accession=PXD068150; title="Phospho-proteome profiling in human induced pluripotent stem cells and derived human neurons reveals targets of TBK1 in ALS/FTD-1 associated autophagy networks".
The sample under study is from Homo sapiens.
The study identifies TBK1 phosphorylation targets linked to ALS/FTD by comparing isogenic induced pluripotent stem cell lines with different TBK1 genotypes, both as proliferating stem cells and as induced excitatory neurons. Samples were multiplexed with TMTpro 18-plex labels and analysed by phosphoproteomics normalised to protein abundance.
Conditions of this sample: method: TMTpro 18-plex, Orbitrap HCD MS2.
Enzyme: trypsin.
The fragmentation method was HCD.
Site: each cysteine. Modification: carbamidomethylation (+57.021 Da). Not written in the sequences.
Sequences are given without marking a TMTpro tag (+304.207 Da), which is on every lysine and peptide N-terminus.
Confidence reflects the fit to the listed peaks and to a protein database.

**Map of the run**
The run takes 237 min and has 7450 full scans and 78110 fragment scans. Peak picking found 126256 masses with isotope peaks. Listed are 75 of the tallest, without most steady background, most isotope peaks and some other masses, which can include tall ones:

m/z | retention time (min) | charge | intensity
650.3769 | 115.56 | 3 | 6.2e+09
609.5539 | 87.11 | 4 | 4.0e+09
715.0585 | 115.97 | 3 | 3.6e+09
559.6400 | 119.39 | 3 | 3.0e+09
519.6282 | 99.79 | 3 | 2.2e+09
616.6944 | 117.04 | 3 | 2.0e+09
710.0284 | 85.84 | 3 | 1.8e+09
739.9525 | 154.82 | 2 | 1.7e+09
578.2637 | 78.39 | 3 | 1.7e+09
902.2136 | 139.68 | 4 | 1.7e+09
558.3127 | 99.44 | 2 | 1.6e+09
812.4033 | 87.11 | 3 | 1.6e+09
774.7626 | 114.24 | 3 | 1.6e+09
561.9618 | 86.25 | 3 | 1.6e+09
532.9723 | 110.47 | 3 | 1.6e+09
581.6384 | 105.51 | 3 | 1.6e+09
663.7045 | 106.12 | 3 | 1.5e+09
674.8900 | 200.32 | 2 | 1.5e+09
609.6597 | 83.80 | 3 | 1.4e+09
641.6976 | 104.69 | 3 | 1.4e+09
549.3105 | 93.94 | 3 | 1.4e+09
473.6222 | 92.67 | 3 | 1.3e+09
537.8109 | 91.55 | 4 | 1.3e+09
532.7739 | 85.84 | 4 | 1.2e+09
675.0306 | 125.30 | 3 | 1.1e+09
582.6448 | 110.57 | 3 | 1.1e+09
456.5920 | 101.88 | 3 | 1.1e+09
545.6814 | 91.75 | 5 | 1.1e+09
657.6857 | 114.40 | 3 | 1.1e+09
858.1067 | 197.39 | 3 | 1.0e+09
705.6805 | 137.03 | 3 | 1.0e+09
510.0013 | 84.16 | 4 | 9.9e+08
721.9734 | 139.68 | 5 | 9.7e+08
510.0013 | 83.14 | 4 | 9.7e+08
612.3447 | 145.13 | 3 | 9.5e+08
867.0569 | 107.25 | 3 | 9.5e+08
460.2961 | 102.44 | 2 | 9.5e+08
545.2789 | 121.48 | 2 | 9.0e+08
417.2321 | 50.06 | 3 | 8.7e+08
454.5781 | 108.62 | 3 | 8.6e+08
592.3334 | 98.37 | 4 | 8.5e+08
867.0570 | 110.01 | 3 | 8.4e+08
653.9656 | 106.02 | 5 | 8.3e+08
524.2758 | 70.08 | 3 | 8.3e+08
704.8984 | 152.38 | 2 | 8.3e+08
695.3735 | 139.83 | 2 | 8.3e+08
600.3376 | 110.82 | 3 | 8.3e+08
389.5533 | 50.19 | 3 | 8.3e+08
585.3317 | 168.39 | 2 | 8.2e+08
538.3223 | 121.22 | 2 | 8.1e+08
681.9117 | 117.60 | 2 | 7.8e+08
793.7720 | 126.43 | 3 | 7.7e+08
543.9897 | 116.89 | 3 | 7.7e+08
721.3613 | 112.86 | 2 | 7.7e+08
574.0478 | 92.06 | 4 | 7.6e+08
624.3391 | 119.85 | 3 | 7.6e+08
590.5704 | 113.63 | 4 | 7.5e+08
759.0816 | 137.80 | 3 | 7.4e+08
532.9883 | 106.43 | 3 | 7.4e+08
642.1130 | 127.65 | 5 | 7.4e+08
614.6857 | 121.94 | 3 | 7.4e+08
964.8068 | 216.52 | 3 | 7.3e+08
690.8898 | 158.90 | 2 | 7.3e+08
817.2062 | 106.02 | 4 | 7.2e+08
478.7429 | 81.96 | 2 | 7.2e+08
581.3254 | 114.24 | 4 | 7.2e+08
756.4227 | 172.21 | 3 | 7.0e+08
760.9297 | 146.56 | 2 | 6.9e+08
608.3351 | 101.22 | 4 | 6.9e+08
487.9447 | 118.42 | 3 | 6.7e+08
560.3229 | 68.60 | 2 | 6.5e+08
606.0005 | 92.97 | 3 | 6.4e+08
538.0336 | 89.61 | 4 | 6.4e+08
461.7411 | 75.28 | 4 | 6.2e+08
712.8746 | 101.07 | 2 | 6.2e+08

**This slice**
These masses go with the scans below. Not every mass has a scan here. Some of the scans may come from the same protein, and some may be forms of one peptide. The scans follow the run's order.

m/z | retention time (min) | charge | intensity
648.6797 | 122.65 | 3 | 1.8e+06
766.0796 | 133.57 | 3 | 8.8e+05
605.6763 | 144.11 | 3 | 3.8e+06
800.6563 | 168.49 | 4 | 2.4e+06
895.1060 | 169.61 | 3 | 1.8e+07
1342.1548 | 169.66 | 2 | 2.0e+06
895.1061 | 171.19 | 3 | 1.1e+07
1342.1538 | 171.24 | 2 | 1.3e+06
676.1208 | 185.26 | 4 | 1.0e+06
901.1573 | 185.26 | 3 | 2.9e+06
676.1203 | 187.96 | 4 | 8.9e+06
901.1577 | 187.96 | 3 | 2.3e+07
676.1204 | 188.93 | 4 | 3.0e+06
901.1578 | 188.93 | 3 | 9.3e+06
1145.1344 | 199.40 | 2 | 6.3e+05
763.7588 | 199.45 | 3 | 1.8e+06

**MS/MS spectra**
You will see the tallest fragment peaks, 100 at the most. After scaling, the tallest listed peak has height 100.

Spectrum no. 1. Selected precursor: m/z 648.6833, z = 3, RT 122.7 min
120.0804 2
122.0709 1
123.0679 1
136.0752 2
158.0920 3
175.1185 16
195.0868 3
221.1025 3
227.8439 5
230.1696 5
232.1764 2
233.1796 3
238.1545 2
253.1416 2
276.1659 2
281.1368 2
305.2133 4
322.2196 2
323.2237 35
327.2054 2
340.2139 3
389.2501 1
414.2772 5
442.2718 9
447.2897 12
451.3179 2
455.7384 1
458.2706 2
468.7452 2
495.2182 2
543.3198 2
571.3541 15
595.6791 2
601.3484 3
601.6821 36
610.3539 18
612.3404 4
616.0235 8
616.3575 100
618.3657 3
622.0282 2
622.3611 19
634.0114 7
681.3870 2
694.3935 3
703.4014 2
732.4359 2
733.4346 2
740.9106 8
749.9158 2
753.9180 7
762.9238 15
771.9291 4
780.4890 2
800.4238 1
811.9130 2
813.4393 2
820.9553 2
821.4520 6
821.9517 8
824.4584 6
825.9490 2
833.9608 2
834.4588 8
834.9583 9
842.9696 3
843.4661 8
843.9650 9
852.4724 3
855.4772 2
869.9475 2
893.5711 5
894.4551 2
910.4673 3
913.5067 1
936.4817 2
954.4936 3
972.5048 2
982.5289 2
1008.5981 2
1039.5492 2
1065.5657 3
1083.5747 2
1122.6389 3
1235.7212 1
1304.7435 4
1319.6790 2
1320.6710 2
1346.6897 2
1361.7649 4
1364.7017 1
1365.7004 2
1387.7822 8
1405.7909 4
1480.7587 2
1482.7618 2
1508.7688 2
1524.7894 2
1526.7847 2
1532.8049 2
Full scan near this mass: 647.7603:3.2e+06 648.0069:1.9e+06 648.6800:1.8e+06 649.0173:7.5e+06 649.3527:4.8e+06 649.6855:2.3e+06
Ranking: not identified

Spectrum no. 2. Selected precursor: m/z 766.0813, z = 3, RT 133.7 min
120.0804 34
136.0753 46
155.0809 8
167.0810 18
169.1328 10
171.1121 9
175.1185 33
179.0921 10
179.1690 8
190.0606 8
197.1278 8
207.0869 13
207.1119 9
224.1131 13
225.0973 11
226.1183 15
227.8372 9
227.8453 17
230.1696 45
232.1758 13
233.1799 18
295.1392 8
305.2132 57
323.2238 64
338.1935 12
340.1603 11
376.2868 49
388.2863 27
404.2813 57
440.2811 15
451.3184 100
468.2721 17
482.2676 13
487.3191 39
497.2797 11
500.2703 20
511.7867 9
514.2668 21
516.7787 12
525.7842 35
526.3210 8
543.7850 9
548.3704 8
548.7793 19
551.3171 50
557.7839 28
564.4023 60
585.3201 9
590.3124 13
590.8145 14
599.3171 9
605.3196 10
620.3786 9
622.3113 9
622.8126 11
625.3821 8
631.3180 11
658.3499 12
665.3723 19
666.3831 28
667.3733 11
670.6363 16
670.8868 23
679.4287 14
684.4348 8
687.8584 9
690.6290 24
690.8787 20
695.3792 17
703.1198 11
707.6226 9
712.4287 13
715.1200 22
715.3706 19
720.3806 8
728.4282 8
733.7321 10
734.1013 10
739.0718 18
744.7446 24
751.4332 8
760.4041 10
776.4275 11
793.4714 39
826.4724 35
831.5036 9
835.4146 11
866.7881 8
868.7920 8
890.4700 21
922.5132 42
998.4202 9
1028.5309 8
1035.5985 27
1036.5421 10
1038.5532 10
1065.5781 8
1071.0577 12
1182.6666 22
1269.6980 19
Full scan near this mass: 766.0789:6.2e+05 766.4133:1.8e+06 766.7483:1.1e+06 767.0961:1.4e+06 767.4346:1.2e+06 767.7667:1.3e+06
Ranking:
#1 VM(+15.99)PQNHSFLENDLK (99%)
From: ATPase PAAT (PAAT, Q9H8K7)
Annotation:
ion	m/z
F immonium	120.0804
whole tag	305.2132
internal-PQN	340.1603
a1+	376.2868
b1+	404.2813
y1+	451.3184
b2-CH4SO+	487.3191
b6++	514.2668
b7-H2O++	548.7793
b2+	551.3171
b7++	557.7839
y2+	564.4023
a3+	620.3786
b8-H2O++	622.3113
b8-H2O++ 13C	622.8126
b8++	631.3180
y3+	679.4287
b9++	687.8584
b4-CH4SO+	712.4287
parent-CH4SO+++	744.7446
parent-NH3+++	760.4041
b4+	776.4275
y4+	793.4714
b5-CH4SO+	826.4724
b5+	890.4700
y5+	922.5132
y6+	1035.5985
y7+	1182.6666
y8+	1269.6980

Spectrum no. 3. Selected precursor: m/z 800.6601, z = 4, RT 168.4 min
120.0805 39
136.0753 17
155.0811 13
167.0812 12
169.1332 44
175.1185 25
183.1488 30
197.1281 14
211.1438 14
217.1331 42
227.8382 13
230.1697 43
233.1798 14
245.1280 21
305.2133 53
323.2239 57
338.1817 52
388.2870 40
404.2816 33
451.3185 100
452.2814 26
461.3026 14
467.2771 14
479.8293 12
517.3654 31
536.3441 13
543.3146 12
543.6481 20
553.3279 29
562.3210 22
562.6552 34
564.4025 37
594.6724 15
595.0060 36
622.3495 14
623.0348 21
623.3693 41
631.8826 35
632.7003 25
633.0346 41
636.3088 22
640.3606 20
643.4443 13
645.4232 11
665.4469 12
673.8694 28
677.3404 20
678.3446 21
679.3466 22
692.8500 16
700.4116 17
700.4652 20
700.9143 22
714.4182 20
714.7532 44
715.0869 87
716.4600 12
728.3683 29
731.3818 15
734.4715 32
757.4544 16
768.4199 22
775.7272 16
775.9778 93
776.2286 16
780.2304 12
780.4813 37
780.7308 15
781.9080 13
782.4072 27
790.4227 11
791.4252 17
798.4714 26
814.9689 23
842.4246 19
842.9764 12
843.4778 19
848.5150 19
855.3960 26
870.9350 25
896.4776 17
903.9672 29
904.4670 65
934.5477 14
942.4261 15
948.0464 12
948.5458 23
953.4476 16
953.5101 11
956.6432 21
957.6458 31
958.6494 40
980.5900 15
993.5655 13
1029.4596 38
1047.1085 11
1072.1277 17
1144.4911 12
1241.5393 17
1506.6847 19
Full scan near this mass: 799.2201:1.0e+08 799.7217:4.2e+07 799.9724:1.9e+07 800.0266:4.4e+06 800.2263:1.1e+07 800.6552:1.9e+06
Ranking:
#1 FTSQQGPIKPVS(+79.97)PN(+0.98)SSPFGTDYR (85%)
#2 FTSQQGPIKPVS(+79.97)PNSSPFGTDYR with an M+1 precursor (5%)
Deamidation and a 13C precursor both add about 1 Da.
From: CTTNBP2 N-terminal-like protein (CTTNBP2NL, Q9P2B4)
Annotation for the first candidate:
ion	m/z
F immonium	120.0805
Y immonium	136.0753
y1+	175.1185
whole tag	305.2133
y2+	338.1817
b1+	452.2814
b2+	553.3279
b3-H2O+	622.3495
b3+	640.3606
b4+	768.4199
b9++	798.4714
y7+	855.3960
b5+	896.4776
y8+	942.4261
y9+	1029.4596
y10+	1144.4911
y11+	1241.5393
y14-H3PO4+	1506.6847

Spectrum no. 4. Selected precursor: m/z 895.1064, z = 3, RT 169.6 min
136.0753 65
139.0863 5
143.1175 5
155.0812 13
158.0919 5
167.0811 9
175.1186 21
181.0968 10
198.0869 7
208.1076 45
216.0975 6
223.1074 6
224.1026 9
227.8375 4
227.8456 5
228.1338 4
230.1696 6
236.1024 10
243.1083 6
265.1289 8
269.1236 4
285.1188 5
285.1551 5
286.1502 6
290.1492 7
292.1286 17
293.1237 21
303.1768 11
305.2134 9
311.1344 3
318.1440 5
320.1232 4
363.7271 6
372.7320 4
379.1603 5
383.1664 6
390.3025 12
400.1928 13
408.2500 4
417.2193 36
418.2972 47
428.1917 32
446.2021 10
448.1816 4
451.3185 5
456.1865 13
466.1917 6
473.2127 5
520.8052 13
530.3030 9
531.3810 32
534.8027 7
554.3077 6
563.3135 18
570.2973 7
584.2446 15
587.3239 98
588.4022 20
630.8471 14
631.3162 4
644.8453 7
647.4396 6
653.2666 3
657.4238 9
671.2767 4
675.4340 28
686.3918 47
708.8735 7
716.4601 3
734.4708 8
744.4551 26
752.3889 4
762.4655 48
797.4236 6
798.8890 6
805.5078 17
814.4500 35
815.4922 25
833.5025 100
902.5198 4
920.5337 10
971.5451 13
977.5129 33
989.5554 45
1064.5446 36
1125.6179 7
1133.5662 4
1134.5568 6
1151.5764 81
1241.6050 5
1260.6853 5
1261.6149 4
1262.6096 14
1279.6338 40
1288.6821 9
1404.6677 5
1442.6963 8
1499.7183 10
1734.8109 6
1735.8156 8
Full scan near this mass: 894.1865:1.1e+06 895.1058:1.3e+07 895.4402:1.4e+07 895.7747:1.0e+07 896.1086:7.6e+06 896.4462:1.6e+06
Ranking:
#1 LLGSSASS(+79.97)PGYQSSYQVGINQR (98%)
From: CTTNBP2 N-terminal-like protein (CTTNBP2NL, Q9P2B4)
Annotation:
ion	m/z
Y immonium	136.0753
internal-PG	155.0812
y1-NH3+	158.0919
y1+	175.1186
internal-QS-H2O	198.0869
internal-QS	216.0975
internal-QV	228.1338
internal-NQ	243.1083
internal-QVG	285.1551
y2-NH3+	286.1502
internal-YQ	292.1286
y2+	303.1768
whole tag	305.2134
internal-PGY	318.1440
internal-YQS	379.1603
a1+	390.3025
y3-NH3+	400.1928
y3+	417.2193
b1+	418.2972
internal-PGYQ	446.2021
internal-YQSS	466.1917
y4+	530.3030
b2+	531.3810
y5-NH3+	570.2973
y5+	587.3239
b3+	588.4022
y11-H2O++	631.3162
a4+	647.4396
b4-H2O+	657.4238
b4+	675.4340
y6+	686.3918
a5+	734.4708
b5-H2O+	744.4551
b5+	762.4655
y7-NH3+	797.4236
y14++	798.8890
a6+	805.5078
y7+	814.4500
b6-H2O+	815.4922
b6+	833.5025
b7-H2O+	902.5198
b7+	920.5337
y8+	977.5129
b8-H3PO4+	989.5554
y9+	1064.5446
y10-H2O+	1133.5662
y10-NH3+	1134.5568
y10+	1151.5764
b10+	1241.6050
y11-H2O+	1261.6149
y11-NH3+	1262.6096
y11+	1279.6338
b11+	1404.6677
y12+	1442.6963
y13+	1499.7183

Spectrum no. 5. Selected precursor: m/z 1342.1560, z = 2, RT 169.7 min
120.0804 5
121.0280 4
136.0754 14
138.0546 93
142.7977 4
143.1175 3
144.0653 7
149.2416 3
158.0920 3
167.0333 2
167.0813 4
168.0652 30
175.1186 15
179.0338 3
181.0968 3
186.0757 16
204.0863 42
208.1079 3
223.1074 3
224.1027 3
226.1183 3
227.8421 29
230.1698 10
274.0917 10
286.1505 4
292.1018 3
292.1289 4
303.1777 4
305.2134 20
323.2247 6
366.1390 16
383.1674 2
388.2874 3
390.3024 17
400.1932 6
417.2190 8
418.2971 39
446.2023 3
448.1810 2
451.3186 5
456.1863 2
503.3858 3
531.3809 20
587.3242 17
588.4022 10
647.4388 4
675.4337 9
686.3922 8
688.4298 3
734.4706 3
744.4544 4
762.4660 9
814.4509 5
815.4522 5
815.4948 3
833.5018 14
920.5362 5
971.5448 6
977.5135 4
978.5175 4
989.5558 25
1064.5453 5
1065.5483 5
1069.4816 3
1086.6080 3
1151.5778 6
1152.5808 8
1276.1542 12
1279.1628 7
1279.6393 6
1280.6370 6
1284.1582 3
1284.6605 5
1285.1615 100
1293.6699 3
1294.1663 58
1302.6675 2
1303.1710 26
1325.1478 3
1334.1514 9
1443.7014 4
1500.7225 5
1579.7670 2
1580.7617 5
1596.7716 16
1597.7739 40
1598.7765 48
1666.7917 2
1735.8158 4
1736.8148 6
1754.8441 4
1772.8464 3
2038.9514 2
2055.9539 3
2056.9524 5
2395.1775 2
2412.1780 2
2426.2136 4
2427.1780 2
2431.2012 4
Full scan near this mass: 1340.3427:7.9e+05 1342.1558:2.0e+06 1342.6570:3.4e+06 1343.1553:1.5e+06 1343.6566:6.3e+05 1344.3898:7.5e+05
Same neutral mass as scan 4, in a different charge state and at about the same time. The peaks in common include scan 4's y3+, y5+, y6+, y7+, y8+, y9+, y10+ and y11+.
Ranking:
#1 LLGSSASS(+79.97)PGYQSSYQVGINQR (98%)
From: CTTNBP2 N-terminal-like protein (CTTNBP2NL, Q9P2B4)
Annotation:
ion	m/z
Y immonium	136.0754
y1-NH3+	158.0920
y1+	175.1186
y2-NH3+	286.1505
y2+	303.1777
whole tag	305.2134
a1+	390.3024
y3-NH3+	400.1932
y3+	417.2190
b1+	418.2971
internal-PGYQ	446.2023
a2+	503.3858
b2+	531.3809
y5+	587.3242
b3+	588.4022
a4+	647.4388
b4+	675.4337
y6+	686.3922
a5+	734.4706
b5-H2O+	744.4544
b5+	762.4660
y7+	814.4509
b6-H2O+	815.4948
b6+	833.5018
b7+	920.5362
y8+	977.5135
y8+ 13C	978.5175
b8-H3PO4+	989.5558
y9+	1064.5453
y9+ 13C	1065.5483
b9-H3PO4+	1086.6080
y10+	1151.5778
y10+ 13C	1152.5808
y11+	1279.6393
y11+ 13C	1280.6370
y14+	1596.7716

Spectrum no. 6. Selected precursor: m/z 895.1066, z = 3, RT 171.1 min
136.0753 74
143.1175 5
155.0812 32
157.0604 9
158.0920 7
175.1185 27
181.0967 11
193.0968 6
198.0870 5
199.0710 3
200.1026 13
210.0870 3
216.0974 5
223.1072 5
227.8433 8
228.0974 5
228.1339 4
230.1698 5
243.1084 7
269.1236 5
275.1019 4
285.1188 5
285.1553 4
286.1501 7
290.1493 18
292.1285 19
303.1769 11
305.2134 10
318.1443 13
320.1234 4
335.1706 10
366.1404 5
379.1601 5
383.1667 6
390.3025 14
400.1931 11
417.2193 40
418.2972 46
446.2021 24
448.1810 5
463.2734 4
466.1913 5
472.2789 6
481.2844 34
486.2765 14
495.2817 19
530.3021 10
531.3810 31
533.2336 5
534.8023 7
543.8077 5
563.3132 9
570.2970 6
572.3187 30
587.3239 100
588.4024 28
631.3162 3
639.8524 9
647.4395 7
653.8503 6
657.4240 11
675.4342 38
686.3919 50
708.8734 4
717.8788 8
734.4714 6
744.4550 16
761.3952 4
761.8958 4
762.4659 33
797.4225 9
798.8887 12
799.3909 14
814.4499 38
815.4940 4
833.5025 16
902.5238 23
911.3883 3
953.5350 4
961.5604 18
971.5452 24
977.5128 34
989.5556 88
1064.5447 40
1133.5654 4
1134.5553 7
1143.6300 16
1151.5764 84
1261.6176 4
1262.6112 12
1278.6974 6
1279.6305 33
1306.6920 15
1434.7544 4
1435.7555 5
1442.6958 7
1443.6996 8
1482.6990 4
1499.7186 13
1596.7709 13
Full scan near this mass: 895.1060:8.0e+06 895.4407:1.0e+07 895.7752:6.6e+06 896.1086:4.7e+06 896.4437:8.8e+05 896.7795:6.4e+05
Same neutral mass as scan 5, at another charge. A modification may sit on another residue here, which would move the fragments between the two sites. Recurring here: scan 5's y5+, y6+, y7+, y8+, y9+, y10+, y11+ and y14+.
Ranking:
#1 LLGSSAS(+79.97)SPGYQSSYQVGINQR (55%)
#2 LLGSSASS(+79.97)PGYQSSYQVGINQR (45%)
Localization is not certain.
From: CTTNBP2 N-terminal-like protein (CTTNBP2NL, Q9P2B4)
Annotation for the first candidate:
ion	m/z
Y immonium	136.0753
internal-PG	155.0812
y1-NH3+	158.0920
y1+	175.1185
internal-QS-H2O	198.0870
internal-QS	216.0974
internal-QV	228.1339
internal-NQ	243.1084
internal-QVG	285.1553
y2-NH3+	286.1501
internal-YQ	292.1285
y2+	303.1769
whole tag	305.2134
internal-PGY	318.1443
internal-YQS	379.1601
a1+	390.3025
y3-NH3+	400.1931
y3+	417.2193
b1+	418.2972
internal-PGYQ	446.2021
internal-YQSS	466.1913
y4+	530.3021
b2+	531.3810
internal-PGYQS	533.2336
y5-NH3+	570.2970
y5+	587.3239
b3+	588.4024
y11-H2O++	631.3162
a4+	647.4395
b4-H2O+	657.4240
b4+	675.4342
y6+	686.3919
a5+	734.4714
b5-H2O+	744.4550
b5+	762.4659
y7-NH3+	797.4225
y14++	798.8887
y14++ 13C	799.3909
y7+	814.4499
b6-H2O+	815.4940
b6+	833.5025
b7-H3PO4+	902.5238
y8+	977.5128
b8-H3PO4+	989.5556
y9+	1064.5447
y10-H2O+	1133.5654
y10-NH3+	1134.5553
b10-H3PO4+	1143.6300
y10+	1151.5764
y11-H2O+	1261.6176
y11-NH3+	1262.6112
y11+	1279.6305
b11-H3PO4+	1306.6920
b12-H3PO4+	1434.7544
b12-H3PO4+ 13C	1435.7555
y12+	1442.6958
y12+ 13C	1443.6996
y13-NH3+	1482.6990
y13+	1499.7186
y14+	1596.7709

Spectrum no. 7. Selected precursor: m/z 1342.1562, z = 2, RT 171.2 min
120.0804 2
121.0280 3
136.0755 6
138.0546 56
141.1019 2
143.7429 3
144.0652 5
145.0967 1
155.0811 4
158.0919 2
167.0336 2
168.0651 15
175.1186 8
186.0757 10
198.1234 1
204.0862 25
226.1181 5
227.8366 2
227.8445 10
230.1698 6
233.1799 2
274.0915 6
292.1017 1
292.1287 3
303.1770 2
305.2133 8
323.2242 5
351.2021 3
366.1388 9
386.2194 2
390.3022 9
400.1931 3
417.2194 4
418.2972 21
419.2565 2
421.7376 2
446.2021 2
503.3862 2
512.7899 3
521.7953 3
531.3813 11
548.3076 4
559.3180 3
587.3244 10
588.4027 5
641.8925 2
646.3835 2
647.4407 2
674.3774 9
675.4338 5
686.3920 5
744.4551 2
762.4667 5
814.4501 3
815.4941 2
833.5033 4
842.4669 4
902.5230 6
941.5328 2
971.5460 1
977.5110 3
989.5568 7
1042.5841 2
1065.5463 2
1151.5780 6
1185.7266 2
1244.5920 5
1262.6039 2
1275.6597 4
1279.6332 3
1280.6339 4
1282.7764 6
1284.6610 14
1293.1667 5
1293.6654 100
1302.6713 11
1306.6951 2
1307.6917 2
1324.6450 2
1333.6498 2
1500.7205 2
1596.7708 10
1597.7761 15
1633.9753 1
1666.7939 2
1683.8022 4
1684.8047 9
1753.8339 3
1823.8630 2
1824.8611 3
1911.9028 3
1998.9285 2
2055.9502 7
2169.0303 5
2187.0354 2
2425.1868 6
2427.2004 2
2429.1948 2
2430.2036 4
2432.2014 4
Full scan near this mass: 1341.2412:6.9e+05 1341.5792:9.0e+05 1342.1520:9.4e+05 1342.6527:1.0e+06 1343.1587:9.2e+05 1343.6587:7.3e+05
Same precursor as scan 5, but 2 min later. A modification may sit on another residue here, which would move the fragments between the two sites. Recurring here: that scan's y3+, y5+, y6+, y7+, y8+, y10+, y11+ and y14+.
Ranking:
#1 LLGSSAS(+79.97)SPGYQSSYQVGINQR (95%)
From: CTTNBP2 N-terminal-like protein (CTTNBP2NL, Q9P2B4)
Annotation:
ion	m/z
Y immonium	136.0755
y1-NH3+	158.0919
y1+	175.1186
y2+	303.1770
whole tag	305.2133
a1+	390.3022
y3-NH3+	400.1931
y3+	417.2194
b1+	418.2972
internal-PGYQ	446.2021
a2+	503.3862
b2+	531.3813
y5+	587.3244
b3+	588.4027
a4+	647.4407
b4+	675.4338
y6+	686.3920
b5-H2O+	744.4551
b5+	762.4667
y7+	814.4501
b6-H2O+	815.4941
b6+	833.5033
b7-H3PO4+	902.5230
y8+	977.5110
b8-H3PO4+	989.5568
y10+	1151.5780
y11-NH3+	1262.6039
y11+	1279.6332
y11+ 13C	1280.6339
parent-H3PO4++	1293.1667
b11-H3PO4+	1306.6951
b11-H3PO4+ 13C	1307.6917
parent-NH3++	1333.6498
y14+	1596.7708
y14+ 13C	1597.7761
y15+	1683.8022
y17-H3PO4+	1823.8630
y17-H3PO4+ 13C	1824.8611

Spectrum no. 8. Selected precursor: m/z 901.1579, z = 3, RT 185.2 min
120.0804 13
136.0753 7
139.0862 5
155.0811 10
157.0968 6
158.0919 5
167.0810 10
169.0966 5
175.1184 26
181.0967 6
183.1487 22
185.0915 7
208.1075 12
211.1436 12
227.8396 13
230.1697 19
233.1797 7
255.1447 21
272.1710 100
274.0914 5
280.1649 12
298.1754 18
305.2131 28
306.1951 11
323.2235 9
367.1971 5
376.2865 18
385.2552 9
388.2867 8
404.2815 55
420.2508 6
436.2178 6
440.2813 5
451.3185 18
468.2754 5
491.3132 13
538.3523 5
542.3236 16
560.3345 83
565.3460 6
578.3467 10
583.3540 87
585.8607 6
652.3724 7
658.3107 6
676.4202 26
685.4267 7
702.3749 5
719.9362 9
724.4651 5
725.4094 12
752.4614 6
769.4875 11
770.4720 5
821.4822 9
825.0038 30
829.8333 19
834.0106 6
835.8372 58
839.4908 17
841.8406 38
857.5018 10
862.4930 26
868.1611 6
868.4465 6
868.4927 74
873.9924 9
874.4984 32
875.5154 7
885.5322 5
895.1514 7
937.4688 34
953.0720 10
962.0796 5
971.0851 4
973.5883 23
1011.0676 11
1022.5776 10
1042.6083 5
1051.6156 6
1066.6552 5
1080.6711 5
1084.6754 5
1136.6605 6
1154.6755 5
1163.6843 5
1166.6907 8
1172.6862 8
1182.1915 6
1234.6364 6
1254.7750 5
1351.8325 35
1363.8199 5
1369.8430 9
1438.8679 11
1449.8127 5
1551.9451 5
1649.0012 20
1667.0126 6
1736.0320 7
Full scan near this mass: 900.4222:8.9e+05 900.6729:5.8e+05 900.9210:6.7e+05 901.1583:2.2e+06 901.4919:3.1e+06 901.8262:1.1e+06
Ranking:
#1 VSS(+79.97)PLSPLSPGIKS(+79.97)PTIPR (99%)
From: CTTNBP2 N-terminal-like protein (CTTNBP2NL, Q9P2B4)
Annotation:
ion	m/z
internal-PG	155.0811
internal-SP-CO	157.0968
y1-NH3+	158.0919
internal-SP-H2O	167.0810
y1+	175.1184
internal-PL-CO	183.1487
internal-SP	185.0915
internal-PL	211.1436
y2-NH3+	255.1447
y2+	272.1710
internal-PLS-H2O	280.1649
internal-PLS	298.1754
whole tag	305.2131
a1+	376.2865
y3+	385.2552
b1+	404.2815
b2+	491.3132
b3-H3PO4+	560.3345
y5-H2O+	565.3460
y5+	583.3540
y6-H3PO4+	652.3724
b3+	658.3107
y10-H3PO4++	676.4202
y11-H3PO4++	719.9362
y10++	725.4094
b5-H3PO4+	770.4720
y13-H3PO4++	825.0038
b6-H3PO4+	857.5018
b5+	868.4465
parent-H3PO4+++	868.4927
y13++	873.9924
parent-H2O+++	895.1514
b6-H2O+	937.4688
y16-H3PO4++	973.5883
b14-H3PO4++	1011.0676
y16++	1022.5776
y7-H3PO4+	1084.6754
b9-H3PO4+	1154.6755
b9-H2O+	1234.6364
y9-H3PO4+	1254.7750
y10-H3PO4+	1351.8325
y11-H3PO4+	1438.8679
y10+	1449.8127
y12-H3PO4+	1551.9451
y13-H3PO4+	1649.0012
y14-H3PO4+	1736.0320

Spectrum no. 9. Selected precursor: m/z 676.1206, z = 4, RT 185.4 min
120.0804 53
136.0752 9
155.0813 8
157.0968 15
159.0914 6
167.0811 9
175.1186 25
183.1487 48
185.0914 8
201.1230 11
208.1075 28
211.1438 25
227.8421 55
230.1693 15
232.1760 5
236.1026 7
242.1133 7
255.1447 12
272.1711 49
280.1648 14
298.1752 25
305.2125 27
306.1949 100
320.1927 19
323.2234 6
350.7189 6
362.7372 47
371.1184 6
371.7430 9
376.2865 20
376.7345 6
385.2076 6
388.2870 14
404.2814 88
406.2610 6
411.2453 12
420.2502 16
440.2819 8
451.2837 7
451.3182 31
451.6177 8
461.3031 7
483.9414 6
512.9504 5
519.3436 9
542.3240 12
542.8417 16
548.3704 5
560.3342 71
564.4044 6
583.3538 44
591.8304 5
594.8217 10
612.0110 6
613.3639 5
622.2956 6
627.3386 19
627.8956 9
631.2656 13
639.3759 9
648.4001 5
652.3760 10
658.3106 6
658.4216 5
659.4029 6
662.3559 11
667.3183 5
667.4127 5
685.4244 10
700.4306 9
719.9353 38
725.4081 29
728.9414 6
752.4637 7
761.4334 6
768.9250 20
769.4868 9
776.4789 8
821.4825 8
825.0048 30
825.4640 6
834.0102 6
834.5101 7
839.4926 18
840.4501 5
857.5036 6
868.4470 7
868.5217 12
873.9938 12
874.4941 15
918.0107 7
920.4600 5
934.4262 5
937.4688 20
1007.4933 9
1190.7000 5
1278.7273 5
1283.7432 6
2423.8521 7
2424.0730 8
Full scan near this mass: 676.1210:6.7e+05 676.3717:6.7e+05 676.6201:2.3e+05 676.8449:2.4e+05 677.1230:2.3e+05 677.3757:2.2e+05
The same neutral mass as scan 8, at another charge and at about the same time. Recurring here: scan 8's b1+, b3+, b5+, y1+, y2+, y5+, y10++ and y13++.
Ranking:
#1 VSS(+79.97)PLSPLSPGIKS(+79.97)PTIPR (85%)
#2 VS(+79.97)SPLSPLSPGIKS(+79.97)PTIPR (15%)
Localization is not certain.
From: CTTNBP2 N-terminal-like protein (CTTNBP2NL, Q9P2B4)
Annotation for the first candidate:
ion	m/z
y1+	175.1186
internal-SPG	242.1133
y2-NH3+	255.1447
y2+	272.1711
internal-PLS-H2O	280.1648
internal-PLS	298.1752
whole tag	305.2125
a1+	376.2865
internal-SPLS	385.2076
b1+	404.2814
y10+++	483.9414
y11+++	512.9504
y7-H3PO4++	542.8417
b3-H3PO4+	560.3342
y5+	583.3538
y7++	591.8304
y14+++	612.0110
y9-H3PO4++	627.8956
y6-H3PO4+	652.3760
b3+	658.3106
y11-H3PO4++	719.9353
y10++	725.4081
y11++	768.9250
y12-H3PO4++	776.4789
y13-H3PO4++	825.0048
y12++	825.4640
a5+	840.4501
b6-H3PO4+	857.5036
b5+	868.4470
y14-H3PO4++	868.5217
y13++	873.9938
y13++ 13C	874.4941
b6-H2O+	937.4688

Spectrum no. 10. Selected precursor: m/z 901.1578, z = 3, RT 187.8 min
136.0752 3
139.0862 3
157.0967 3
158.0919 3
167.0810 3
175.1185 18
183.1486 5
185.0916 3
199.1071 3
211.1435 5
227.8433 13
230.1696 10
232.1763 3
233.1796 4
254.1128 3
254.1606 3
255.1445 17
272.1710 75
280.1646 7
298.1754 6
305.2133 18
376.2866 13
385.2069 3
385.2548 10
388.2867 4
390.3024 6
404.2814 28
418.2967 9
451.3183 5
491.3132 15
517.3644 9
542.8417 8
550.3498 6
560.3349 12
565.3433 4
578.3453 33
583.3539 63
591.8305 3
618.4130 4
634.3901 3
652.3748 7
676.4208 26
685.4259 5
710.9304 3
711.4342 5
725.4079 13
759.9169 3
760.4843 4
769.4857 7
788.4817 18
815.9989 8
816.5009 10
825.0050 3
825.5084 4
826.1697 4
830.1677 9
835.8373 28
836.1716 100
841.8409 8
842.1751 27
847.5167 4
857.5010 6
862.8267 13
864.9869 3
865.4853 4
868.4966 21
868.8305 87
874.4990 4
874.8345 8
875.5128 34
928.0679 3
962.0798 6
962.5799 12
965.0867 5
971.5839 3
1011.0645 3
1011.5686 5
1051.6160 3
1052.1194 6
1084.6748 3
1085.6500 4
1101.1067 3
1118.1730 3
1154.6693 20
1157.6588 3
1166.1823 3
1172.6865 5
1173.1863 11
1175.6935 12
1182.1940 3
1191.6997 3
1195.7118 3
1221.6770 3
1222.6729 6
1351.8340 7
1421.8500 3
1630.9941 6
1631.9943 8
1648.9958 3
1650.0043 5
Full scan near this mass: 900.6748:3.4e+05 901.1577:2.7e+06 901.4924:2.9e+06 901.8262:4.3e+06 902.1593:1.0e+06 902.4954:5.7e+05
The same precursor as scan 8, but 3 min later. A modification may sit on another residue here, which would move the fragments between the two sites. Recurring here: scan 8's b1+, b2+, y1+, y2+, y3+, y5+ and y10++.
Ranking:
#1 VSSPLSPLS(+79.97)PGIKS(+79.97)PTIPR (99%)
From: CTTNBP2 N-terminal-like protein (CTTNBP2NL, Q9P2B4)
Annotation:
ion	m/z
internal-SP-CO	157.0967
y1-NH3+	158.0919
internal-SP-H2O	167.0810
y1+	175.1185
internal-PL-CO	183.1486
internal-SP	185.0916
internal-PT	199.1071
internal-PL	211.1435
y2-H2O+	254.1606
y2-NH3+	255.1445
y2+	272.1710
internal-SPL-H2O	280.1646
internal-SPL	298.1754
whole tag	305.2133
a1+	376.2866
internal-SSPL	385.2069
y3+	385.2548
b1+	404.2814
b2+	491.3132
y7-H3PO4++	542.8417
a3+	550.3498
b3-H2O+	560.3349
y5-H2O+	565.3433
b3+	578.3453
y5+	583.3539
y7++	591.8305
y6-H3PO4+	652.3748
y10-H3PO4++	676.4208
y10++	725.4079
y11-H3PO4++	759.9169
a5+	760.4843
b5+	788.4817
a6+	847.5167
b6-H2O+	857.5010
y13-H3PO4++	864.9869
y13-H3PO4++ 13C	865.4853
parent-H3PO4+++	868.4966
b6+	875.5128
b14-H3PO4++	1011.0645
b14-H3PO4++ 13C	1011.5686
y7-H3PO4+	1084.6748
b8+	1085.6500
b9-H3PO4+	1154.6693
y10-H3PO4+	1351.8340

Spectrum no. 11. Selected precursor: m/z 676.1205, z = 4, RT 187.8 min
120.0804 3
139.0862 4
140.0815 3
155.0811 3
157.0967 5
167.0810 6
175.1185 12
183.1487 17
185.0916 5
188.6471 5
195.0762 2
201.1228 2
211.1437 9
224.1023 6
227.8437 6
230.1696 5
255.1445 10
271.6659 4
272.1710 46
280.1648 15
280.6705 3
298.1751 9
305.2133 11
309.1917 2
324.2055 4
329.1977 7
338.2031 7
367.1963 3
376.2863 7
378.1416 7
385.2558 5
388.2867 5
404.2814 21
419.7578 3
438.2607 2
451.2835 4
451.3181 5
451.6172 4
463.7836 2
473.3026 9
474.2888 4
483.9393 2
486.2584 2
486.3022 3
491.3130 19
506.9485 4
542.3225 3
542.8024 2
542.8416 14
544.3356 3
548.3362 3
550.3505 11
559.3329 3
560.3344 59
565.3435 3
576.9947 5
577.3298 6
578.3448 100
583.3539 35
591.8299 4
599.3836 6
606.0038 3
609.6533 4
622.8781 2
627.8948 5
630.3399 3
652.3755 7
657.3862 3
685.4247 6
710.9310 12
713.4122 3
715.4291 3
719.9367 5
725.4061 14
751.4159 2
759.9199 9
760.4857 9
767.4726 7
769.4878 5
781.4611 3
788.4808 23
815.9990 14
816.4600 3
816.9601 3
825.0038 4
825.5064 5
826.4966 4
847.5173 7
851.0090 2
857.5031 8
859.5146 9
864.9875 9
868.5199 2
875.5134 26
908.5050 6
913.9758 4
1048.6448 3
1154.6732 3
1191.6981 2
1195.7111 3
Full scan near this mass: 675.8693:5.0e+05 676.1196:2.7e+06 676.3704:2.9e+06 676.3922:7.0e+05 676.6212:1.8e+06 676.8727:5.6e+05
The same precursor as scan 9, but 2 min later. A modification may sit on another residue here, which would move the fragments between the two sites. Shared peaks include that scan's b1+, y1+, y2+, y5+, y7++, y10++ and y10+++.
Ranking:
#1 VSSPLSPLS(+79.97)PGIKS(+79.97)PTIPR (99%)
From: CTTNBP2 N-terminal-like protein (CTTNBP2NL, Q9P2B4)
Annotation:
ion	m/z
internal-PG	155.0811
internal-SP-CO	157.0967
internal-SP-H2O	167.0810
y1+	175.1185
internal-PL-CO	183.1487
internal-SP	185.0916
internal-LS	201.1228
internal-PL	211.1437
y2-NH3+	255.1445
y2+	272.1710
internal-SPL-H2O	280.1648
internal-SPL	298.1751
whole tag	305.2133
a1+	376.2863
internal-PLS(+79.97)	378.1416
y3+	385.2558
b1+	404.2814
b2-H2O+	473.3026
y10+++	483.9393
y4+	486.3022
b2+	491.3130
y7-H3PO4++	542.8416
a3+	550.3505
b3-H2O+	560.3344
y5-H2O+	565.3435
b3+	578.3448
y5+	583.3539
y7++	591.8299
y8-H3PO4++	599.3836
y13+++	609.6533
y9-H3PO4++	627.8948
y6-H3PO4+	652.3755
b4-H2O+	657.3862
y10++	725.4061
y11-H3PO4++	759.9199
a5+	760.4857
b5+	788.4808
y12-H3PO4++	816.4600
y12-H3PO4++ 13C	816.9601
a6+	847.5173
b6-H2O+	857.5031
y13-H3PO4++	864.9875
b6+	875.5134
y14-H3PO4++	908.5050
y13++	913.9758
b9-H3PO4+	1154.6732

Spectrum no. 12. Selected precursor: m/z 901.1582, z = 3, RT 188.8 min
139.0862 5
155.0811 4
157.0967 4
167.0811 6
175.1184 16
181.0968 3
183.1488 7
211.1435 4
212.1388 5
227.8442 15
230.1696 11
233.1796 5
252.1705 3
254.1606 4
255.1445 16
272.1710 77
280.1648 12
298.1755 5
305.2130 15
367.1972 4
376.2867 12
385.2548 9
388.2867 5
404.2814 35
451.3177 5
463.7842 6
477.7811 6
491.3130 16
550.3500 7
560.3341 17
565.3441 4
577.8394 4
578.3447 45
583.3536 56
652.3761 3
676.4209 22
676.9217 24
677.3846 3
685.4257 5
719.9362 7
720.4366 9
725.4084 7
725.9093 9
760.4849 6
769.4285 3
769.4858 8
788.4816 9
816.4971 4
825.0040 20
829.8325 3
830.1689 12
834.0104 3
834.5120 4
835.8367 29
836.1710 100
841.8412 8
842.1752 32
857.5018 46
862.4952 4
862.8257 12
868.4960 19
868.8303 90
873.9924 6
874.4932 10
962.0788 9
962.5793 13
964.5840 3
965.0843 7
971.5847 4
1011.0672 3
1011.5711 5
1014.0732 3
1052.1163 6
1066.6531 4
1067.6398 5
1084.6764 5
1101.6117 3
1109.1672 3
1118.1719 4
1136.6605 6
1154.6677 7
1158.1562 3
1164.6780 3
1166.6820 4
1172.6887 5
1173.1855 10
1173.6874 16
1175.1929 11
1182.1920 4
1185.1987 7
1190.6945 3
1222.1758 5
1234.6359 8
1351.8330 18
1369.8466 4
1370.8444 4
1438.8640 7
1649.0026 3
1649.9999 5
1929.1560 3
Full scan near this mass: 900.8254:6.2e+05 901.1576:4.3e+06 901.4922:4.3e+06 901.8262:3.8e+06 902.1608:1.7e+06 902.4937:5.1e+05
Same neutral mass as scan 11, in a different charge state. A modification may sit on another residue here, which would move the fragments between the two sites. Recurring here: that scan's b2+, b3+, b5+, y1+, y2+, y3+, y5+ and y10++.
Ranking:
#1 VSSPLS(+79.97)PLSPGIKS(+79.97)PTIPR (99%)
From: CTTNBP2 N-terminal-like protein (CTTNBP2NL, Q9P2B4)
Annotation:
ion	m/z
internal-PG	155.0811
y1+	175.1184
internal-PL-CO	183.1488
internal-PL	211.1435
y2-H2O+	254.1606
y2-NH3+	255.1445
y2+	272.1710
internal-SPL-H2O	280.1648
internal-SPL	298.1755
whole tag	305.2130
a1+	376.2867
y3+	385.2548
b1+	404.2814
b2+	491.3130
a3+	550.3500
b3-H2O+	560.3341
y5-H2O+	565.3441
b3+	578.3447
y5+	583.3536
y6-H3PO4+	652.3761
y10-H3PO4++	676.4209
y10-H3PO4++ 13C	676.9217
y11-H3PO4++	719.9362
y11-H3PO4++ 13C	720.4366
y10++	725.4084
y10++ 13C	725.9093
a5+	760.4849
b5+	788.4816
y13-H3PO4++	825.0040
b6-H3PO4+	857.5018
parent-H3PO4+++	868.4960
y13++	873.9924
y13++ 13C	874.4932
b14-H3PO4++	1011.0672
b14-H3PO4++ 13C	1011.5711
b8-H3PO4+	1067.6398
y7-H3PO4+	1084.6764
b9-H3PO4+	1154.6677
b9-H2O+	1234.6359
y10-H3PO4+	1351.8330
y11-H3PO4+	1438.8640
y13-H3PO4+	1649.0026
y13-H3PO4+ 13C	1649.9999

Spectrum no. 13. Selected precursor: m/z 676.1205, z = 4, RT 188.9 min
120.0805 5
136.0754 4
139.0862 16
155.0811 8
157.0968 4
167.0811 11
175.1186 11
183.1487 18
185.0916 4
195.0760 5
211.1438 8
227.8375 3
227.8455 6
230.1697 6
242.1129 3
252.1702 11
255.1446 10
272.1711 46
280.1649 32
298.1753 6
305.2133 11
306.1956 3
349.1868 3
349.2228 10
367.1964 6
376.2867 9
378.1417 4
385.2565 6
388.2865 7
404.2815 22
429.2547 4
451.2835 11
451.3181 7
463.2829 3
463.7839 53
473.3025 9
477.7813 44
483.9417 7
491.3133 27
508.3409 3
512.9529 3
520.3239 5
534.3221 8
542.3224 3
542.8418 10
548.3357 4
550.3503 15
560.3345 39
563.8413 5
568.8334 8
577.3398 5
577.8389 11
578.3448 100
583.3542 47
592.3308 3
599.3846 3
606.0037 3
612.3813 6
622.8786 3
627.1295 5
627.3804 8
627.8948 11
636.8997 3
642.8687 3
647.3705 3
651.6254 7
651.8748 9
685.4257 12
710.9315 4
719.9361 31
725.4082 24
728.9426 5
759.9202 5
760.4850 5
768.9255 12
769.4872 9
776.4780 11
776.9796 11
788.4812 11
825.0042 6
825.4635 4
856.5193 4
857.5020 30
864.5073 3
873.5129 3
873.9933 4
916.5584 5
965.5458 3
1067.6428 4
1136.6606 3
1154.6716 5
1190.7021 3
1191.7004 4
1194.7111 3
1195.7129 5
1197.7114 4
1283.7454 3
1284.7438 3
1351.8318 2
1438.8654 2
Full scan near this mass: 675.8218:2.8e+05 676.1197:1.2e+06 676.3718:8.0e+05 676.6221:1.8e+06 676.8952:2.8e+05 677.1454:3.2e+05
The same precursor as scan 11. A modification may sit on another residue here, which would move the fragments between the two sites. Recurring here: scan 11's b3+, b5+, y1+, y2+, y3+, y5+, y10++ and y10+++.
Ranking:
#1 VSSPLS(+79.97)PLSPGIKS(+79.97)PTIPR (99%)
From: CTTNBP2 N-terminal-like protein (CTTNBP2NL, Q9P2B4)
Annotation:
ion	m/z
internal-PG	155.0811
internal-SP-CO	157.0968
internal-SP-H2O	167.0811
y1+	175.1186
internal-PL-CO	183.1487
internal-SP	185.0916
internal-PL	211.1438
internal-SPG	242.1129
y2-NH3+	255.1446
y2+	272.1711
internal-SPL-H2O	280.1649
internal-SPL	298.1753
whole tag	305.2133
a1+	376.2867
internal-PLS(+79.97)	378.1417
y3+	385.2565
b1+	404.2815
b2-H2O+	473.3025
y10+++	483.9417
b2+	491.3133
y11+++	512.9529
y7-H3PO4++	542.8418
a3+	550.3503
b3-H2O+	560.3345
b3+	578.3448
y5+	583.3542
y8-H3PO4++	599.3846
y9-H3PO4++	627.8948
parent-H3PO4++++	651.6254
parent-H3PO4++++ 13C	651.8748
y11-H3PO4++	719.9361
y10++	725.4082
y11-H2O++	759.9202
a5+	760.4850
y11++	768.9255
y12-H3PO4++	776.4780
y12-H3PO4++ 13C	776.9796
b5+	788.4812
y13-H3PO4++	825.0042
y12++	825.4635
b6-H3PO4+	857.5020
y13++	873.9933
b8-H3PO4+	1067.6428
b9-H3PO4+	1154.6716
y10-H3PO4+	1351.8318
y11-H3PO4+	1438.8654

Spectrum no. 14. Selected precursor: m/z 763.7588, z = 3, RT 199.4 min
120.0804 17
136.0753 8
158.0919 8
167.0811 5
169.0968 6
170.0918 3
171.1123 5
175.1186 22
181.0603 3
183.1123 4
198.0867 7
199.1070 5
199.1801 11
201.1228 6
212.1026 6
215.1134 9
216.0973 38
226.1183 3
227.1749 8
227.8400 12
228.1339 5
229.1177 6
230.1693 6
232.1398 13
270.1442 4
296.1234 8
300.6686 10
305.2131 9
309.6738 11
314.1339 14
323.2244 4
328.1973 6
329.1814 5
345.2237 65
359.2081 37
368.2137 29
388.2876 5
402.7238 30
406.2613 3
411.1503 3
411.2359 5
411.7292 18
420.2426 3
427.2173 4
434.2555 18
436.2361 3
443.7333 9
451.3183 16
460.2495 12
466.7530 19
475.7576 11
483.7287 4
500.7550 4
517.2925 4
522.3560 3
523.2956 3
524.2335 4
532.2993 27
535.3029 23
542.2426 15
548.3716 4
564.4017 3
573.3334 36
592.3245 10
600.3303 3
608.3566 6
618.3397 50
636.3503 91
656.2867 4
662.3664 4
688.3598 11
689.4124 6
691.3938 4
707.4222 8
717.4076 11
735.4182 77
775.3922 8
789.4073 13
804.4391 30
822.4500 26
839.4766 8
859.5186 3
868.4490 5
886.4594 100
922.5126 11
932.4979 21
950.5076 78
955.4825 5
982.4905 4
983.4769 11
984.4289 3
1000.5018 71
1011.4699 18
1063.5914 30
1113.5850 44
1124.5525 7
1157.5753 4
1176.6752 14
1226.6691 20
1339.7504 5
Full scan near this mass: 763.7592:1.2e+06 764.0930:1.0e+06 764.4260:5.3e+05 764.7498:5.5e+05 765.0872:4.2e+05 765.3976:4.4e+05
Ranking:
#1 ETTVSQLLINPTDLDIGR (99%)
From: Kin of IRRE-like protein 1 (KIRREL1, Q96J84)
Annotation:
ion	m/z
y1-NH3+	158.0919
internal-IG	171.1123
y1+	175.1186
internal-TV-H2O	183.1123
internal-SQ-H2O	198.0867
internal-PT	199.1070
internal-LL-CO	199.1801
internal-TV	201.1228
internal-NP	212.1026
y2-NH3+	215.1134
internal-SQ	216.0973
internal-LL	227.1749
internal-IN	228.1339
internal-DL	229.1177
y2+	232.1398
internal-PTD-H2O	296.1234
whole tag	305.2131
internal-PTD	314.1339
y3-NH3+	328.1973
internal-SQL	329.1814
y3+	345.2237
a1+	406.2613
internal-PTDL	427.2173
b1+	434.2555
y8++	443.7333
y4+	460.2495
y9++	500.7550
b2-H2O+	517.2925
b2+	535.3029
internal-PTDLD	542.2426
y5+	573.3334
a3+	608.3566
b3-H2O+	618.3397
b3+	636.3503
y6+	688.3598
a4+	707.4222
b4-H2O+	717.4076
b4+	735.4182
y7+	789.4073
b5-H2O+	804.4391
b5+	822.4500
y8-H2O+	868.4490
y8+	886.4594
a6+	922.5126
b6-H2O+	932.4979
b6+	950.5076
y9-H2O+	982.4905
y9-NH3+	983.4769
y9+	1000.5018
b7+	1063.5914
y10+	1113.5850
b8+	1176.6752
y11+	1226.6691
y12+	1339.7504
Likely interfering peptide: AIAELGIYPAVDPLDSTSR (3+, m/z 764.75): b4+ 689.4124, y7+ 775.3922, b6+ 859.5186, y11+ 1157.5753

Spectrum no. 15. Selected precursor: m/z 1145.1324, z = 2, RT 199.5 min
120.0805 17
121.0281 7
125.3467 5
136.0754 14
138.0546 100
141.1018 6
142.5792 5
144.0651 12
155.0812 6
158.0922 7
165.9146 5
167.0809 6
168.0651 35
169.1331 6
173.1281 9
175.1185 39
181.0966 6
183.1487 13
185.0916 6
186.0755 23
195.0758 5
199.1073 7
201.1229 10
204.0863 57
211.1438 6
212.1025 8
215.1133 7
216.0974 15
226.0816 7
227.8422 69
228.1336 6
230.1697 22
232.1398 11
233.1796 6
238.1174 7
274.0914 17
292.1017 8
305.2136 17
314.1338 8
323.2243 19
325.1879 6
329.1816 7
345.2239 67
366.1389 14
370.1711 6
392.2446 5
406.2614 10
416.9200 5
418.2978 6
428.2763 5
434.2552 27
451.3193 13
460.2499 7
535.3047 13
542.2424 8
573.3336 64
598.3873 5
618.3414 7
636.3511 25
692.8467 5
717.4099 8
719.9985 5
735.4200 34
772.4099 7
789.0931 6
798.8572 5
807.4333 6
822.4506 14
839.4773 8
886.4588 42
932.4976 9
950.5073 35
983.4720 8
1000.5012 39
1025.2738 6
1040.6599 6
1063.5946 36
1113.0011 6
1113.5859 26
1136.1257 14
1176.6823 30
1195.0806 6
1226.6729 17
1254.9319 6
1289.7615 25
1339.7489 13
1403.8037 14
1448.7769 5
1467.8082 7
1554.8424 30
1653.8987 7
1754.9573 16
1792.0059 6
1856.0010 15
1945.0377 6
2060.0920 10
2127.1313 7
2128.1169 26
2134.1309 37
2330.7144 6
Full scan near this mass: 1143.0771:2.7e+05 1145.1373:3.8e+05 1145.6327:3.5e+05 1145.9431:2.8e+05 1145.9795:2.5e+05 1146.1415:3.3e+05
The same neutral mass as scan 14, at another charge and at about the same time. Shared peaks include scan 14's y3+, y4+, y5+, y8+, y9+, y10+, y11+ and y12+.
Ranking:
#1 ETTVSQLLINPTDLDIGR (99%)
From: Kin of IRRE-like protein 1 (KIRREL1, Q96J84)
Annotation:
ion	m/z
y1-NH3+	158.0922
internal-TV-CO	173.1281
y1+	175.1185
internal-PT-H2O	181.0966
internal-PT	199.1073
internal-TV	201.1229
internal-NP	212.1025
y2-NH3+	215.1133
internal-SQ	216.0974
internal-IN	228.1336
y2+	232.1398
whole tag	305.2136
internal-PTD	314.1338
internal-INP	325.1879
internal-SQL	329.1816
y3+	345.2239
a1+	406.2614
b1+	434.2552
y4+	460.2499
b2+	535.3047
internal-PTDLD	542.2424
y5+	573.3336
b3-H2O+	618.3414
b3+	636.3511
b4-H2O+	717.4099
b4+	735.4200
b5+	822.4506
y8+	886.4588
b6-H2O+	932.4976
b6+	950.5073
y9-NH3+	983.4720
y9+	1000.5012
b7+	1063.5946
y10+	1113.5859
parent-H2O++	1136.1257
b8+	1176.6823
y11+	1226.6729
b9+	1289.7615
y12+	1339.7489
b10+	1403.8037
y13+	1467.8082
y14+	1554.8424
y15+	1653.8987
y16+	1754.9573
y17+	1856.0010
b15+	1945.0377

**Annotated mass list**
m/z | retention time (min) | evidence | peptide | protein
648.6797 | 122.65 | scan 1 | not assigned | -
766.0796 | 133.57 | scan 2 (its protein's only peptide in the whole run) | VM(+15.99)PQNHSFLENDLK | PAAT (rests on one peptide)
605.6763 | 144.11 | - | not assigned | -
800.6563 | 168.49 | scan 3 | FTSQQGPIKPVS(+79.97)PN(+0.98)SSPFGTDYR | CTTNBP2NL
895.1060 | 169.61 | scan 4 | LLGSSASS(+79.97)PGYQSSYQVGINQR | CTTNBP2NL
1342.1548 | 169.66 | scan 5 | LLGSSASS(+79.97)PGYQSSYQVGINQR | CTTNBP2NL
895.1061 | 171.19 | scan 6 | LLGSSAS(+79.97)SPGYQSSYQVGINQR (site uncertain) | CTTNBP2NL
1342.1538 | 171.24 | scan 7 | LLGSSAS(+79.97)SPGYQSSYQVGINQR | CTTNBP2NL
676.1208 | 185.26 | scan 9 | VSS(+79.97)PLSPLSPGIKS(+79.97)PTIPR (site uncertain) | CTTNBP2NL
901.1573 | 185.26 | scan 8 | VSS(+79.97)PLSPLSPGIKS(+79.97)PTIPR | CTTNBP2NL
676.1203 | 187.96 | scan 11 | VSSPLSPLS(+79.97)PGIKS(+79.97)PTIPR | CTTNBP2NL
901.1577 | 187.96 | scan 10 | VSSPLSPLS(+79.97)PGIKS(+79.97)PTIPR | CTTNBP2NL
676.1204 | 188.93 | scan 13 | VSSPLS(+79.97)PLSPGIKS(+79.97)PTIPR | CTTNBP2NL
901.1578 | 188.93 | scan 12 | VSSPLS(+79.97)PLSPGIKS(+79.97)PTIPR | CTTNBP2NL
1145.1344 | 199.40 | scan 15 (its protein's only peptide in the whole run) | ETTVSQLLINPTDLDIGR | KIRREL1 (rests on one peptide)
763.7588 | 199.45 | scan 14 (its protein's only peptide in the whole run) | ETTVSQLLINPTDLDIGR | KIRREL1 (rests on one peptide)

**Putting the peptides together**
- Scans 3, 4, 5, 6, 7, 8, 9, 10, 11, 12 and 13: 3 peptides of CTTNBP2 N-terminal-like protein (CTTNBP2NL, Q9P2B4). These scans cover residues 437-458, 512-534 and 555-573 of its 639 residues.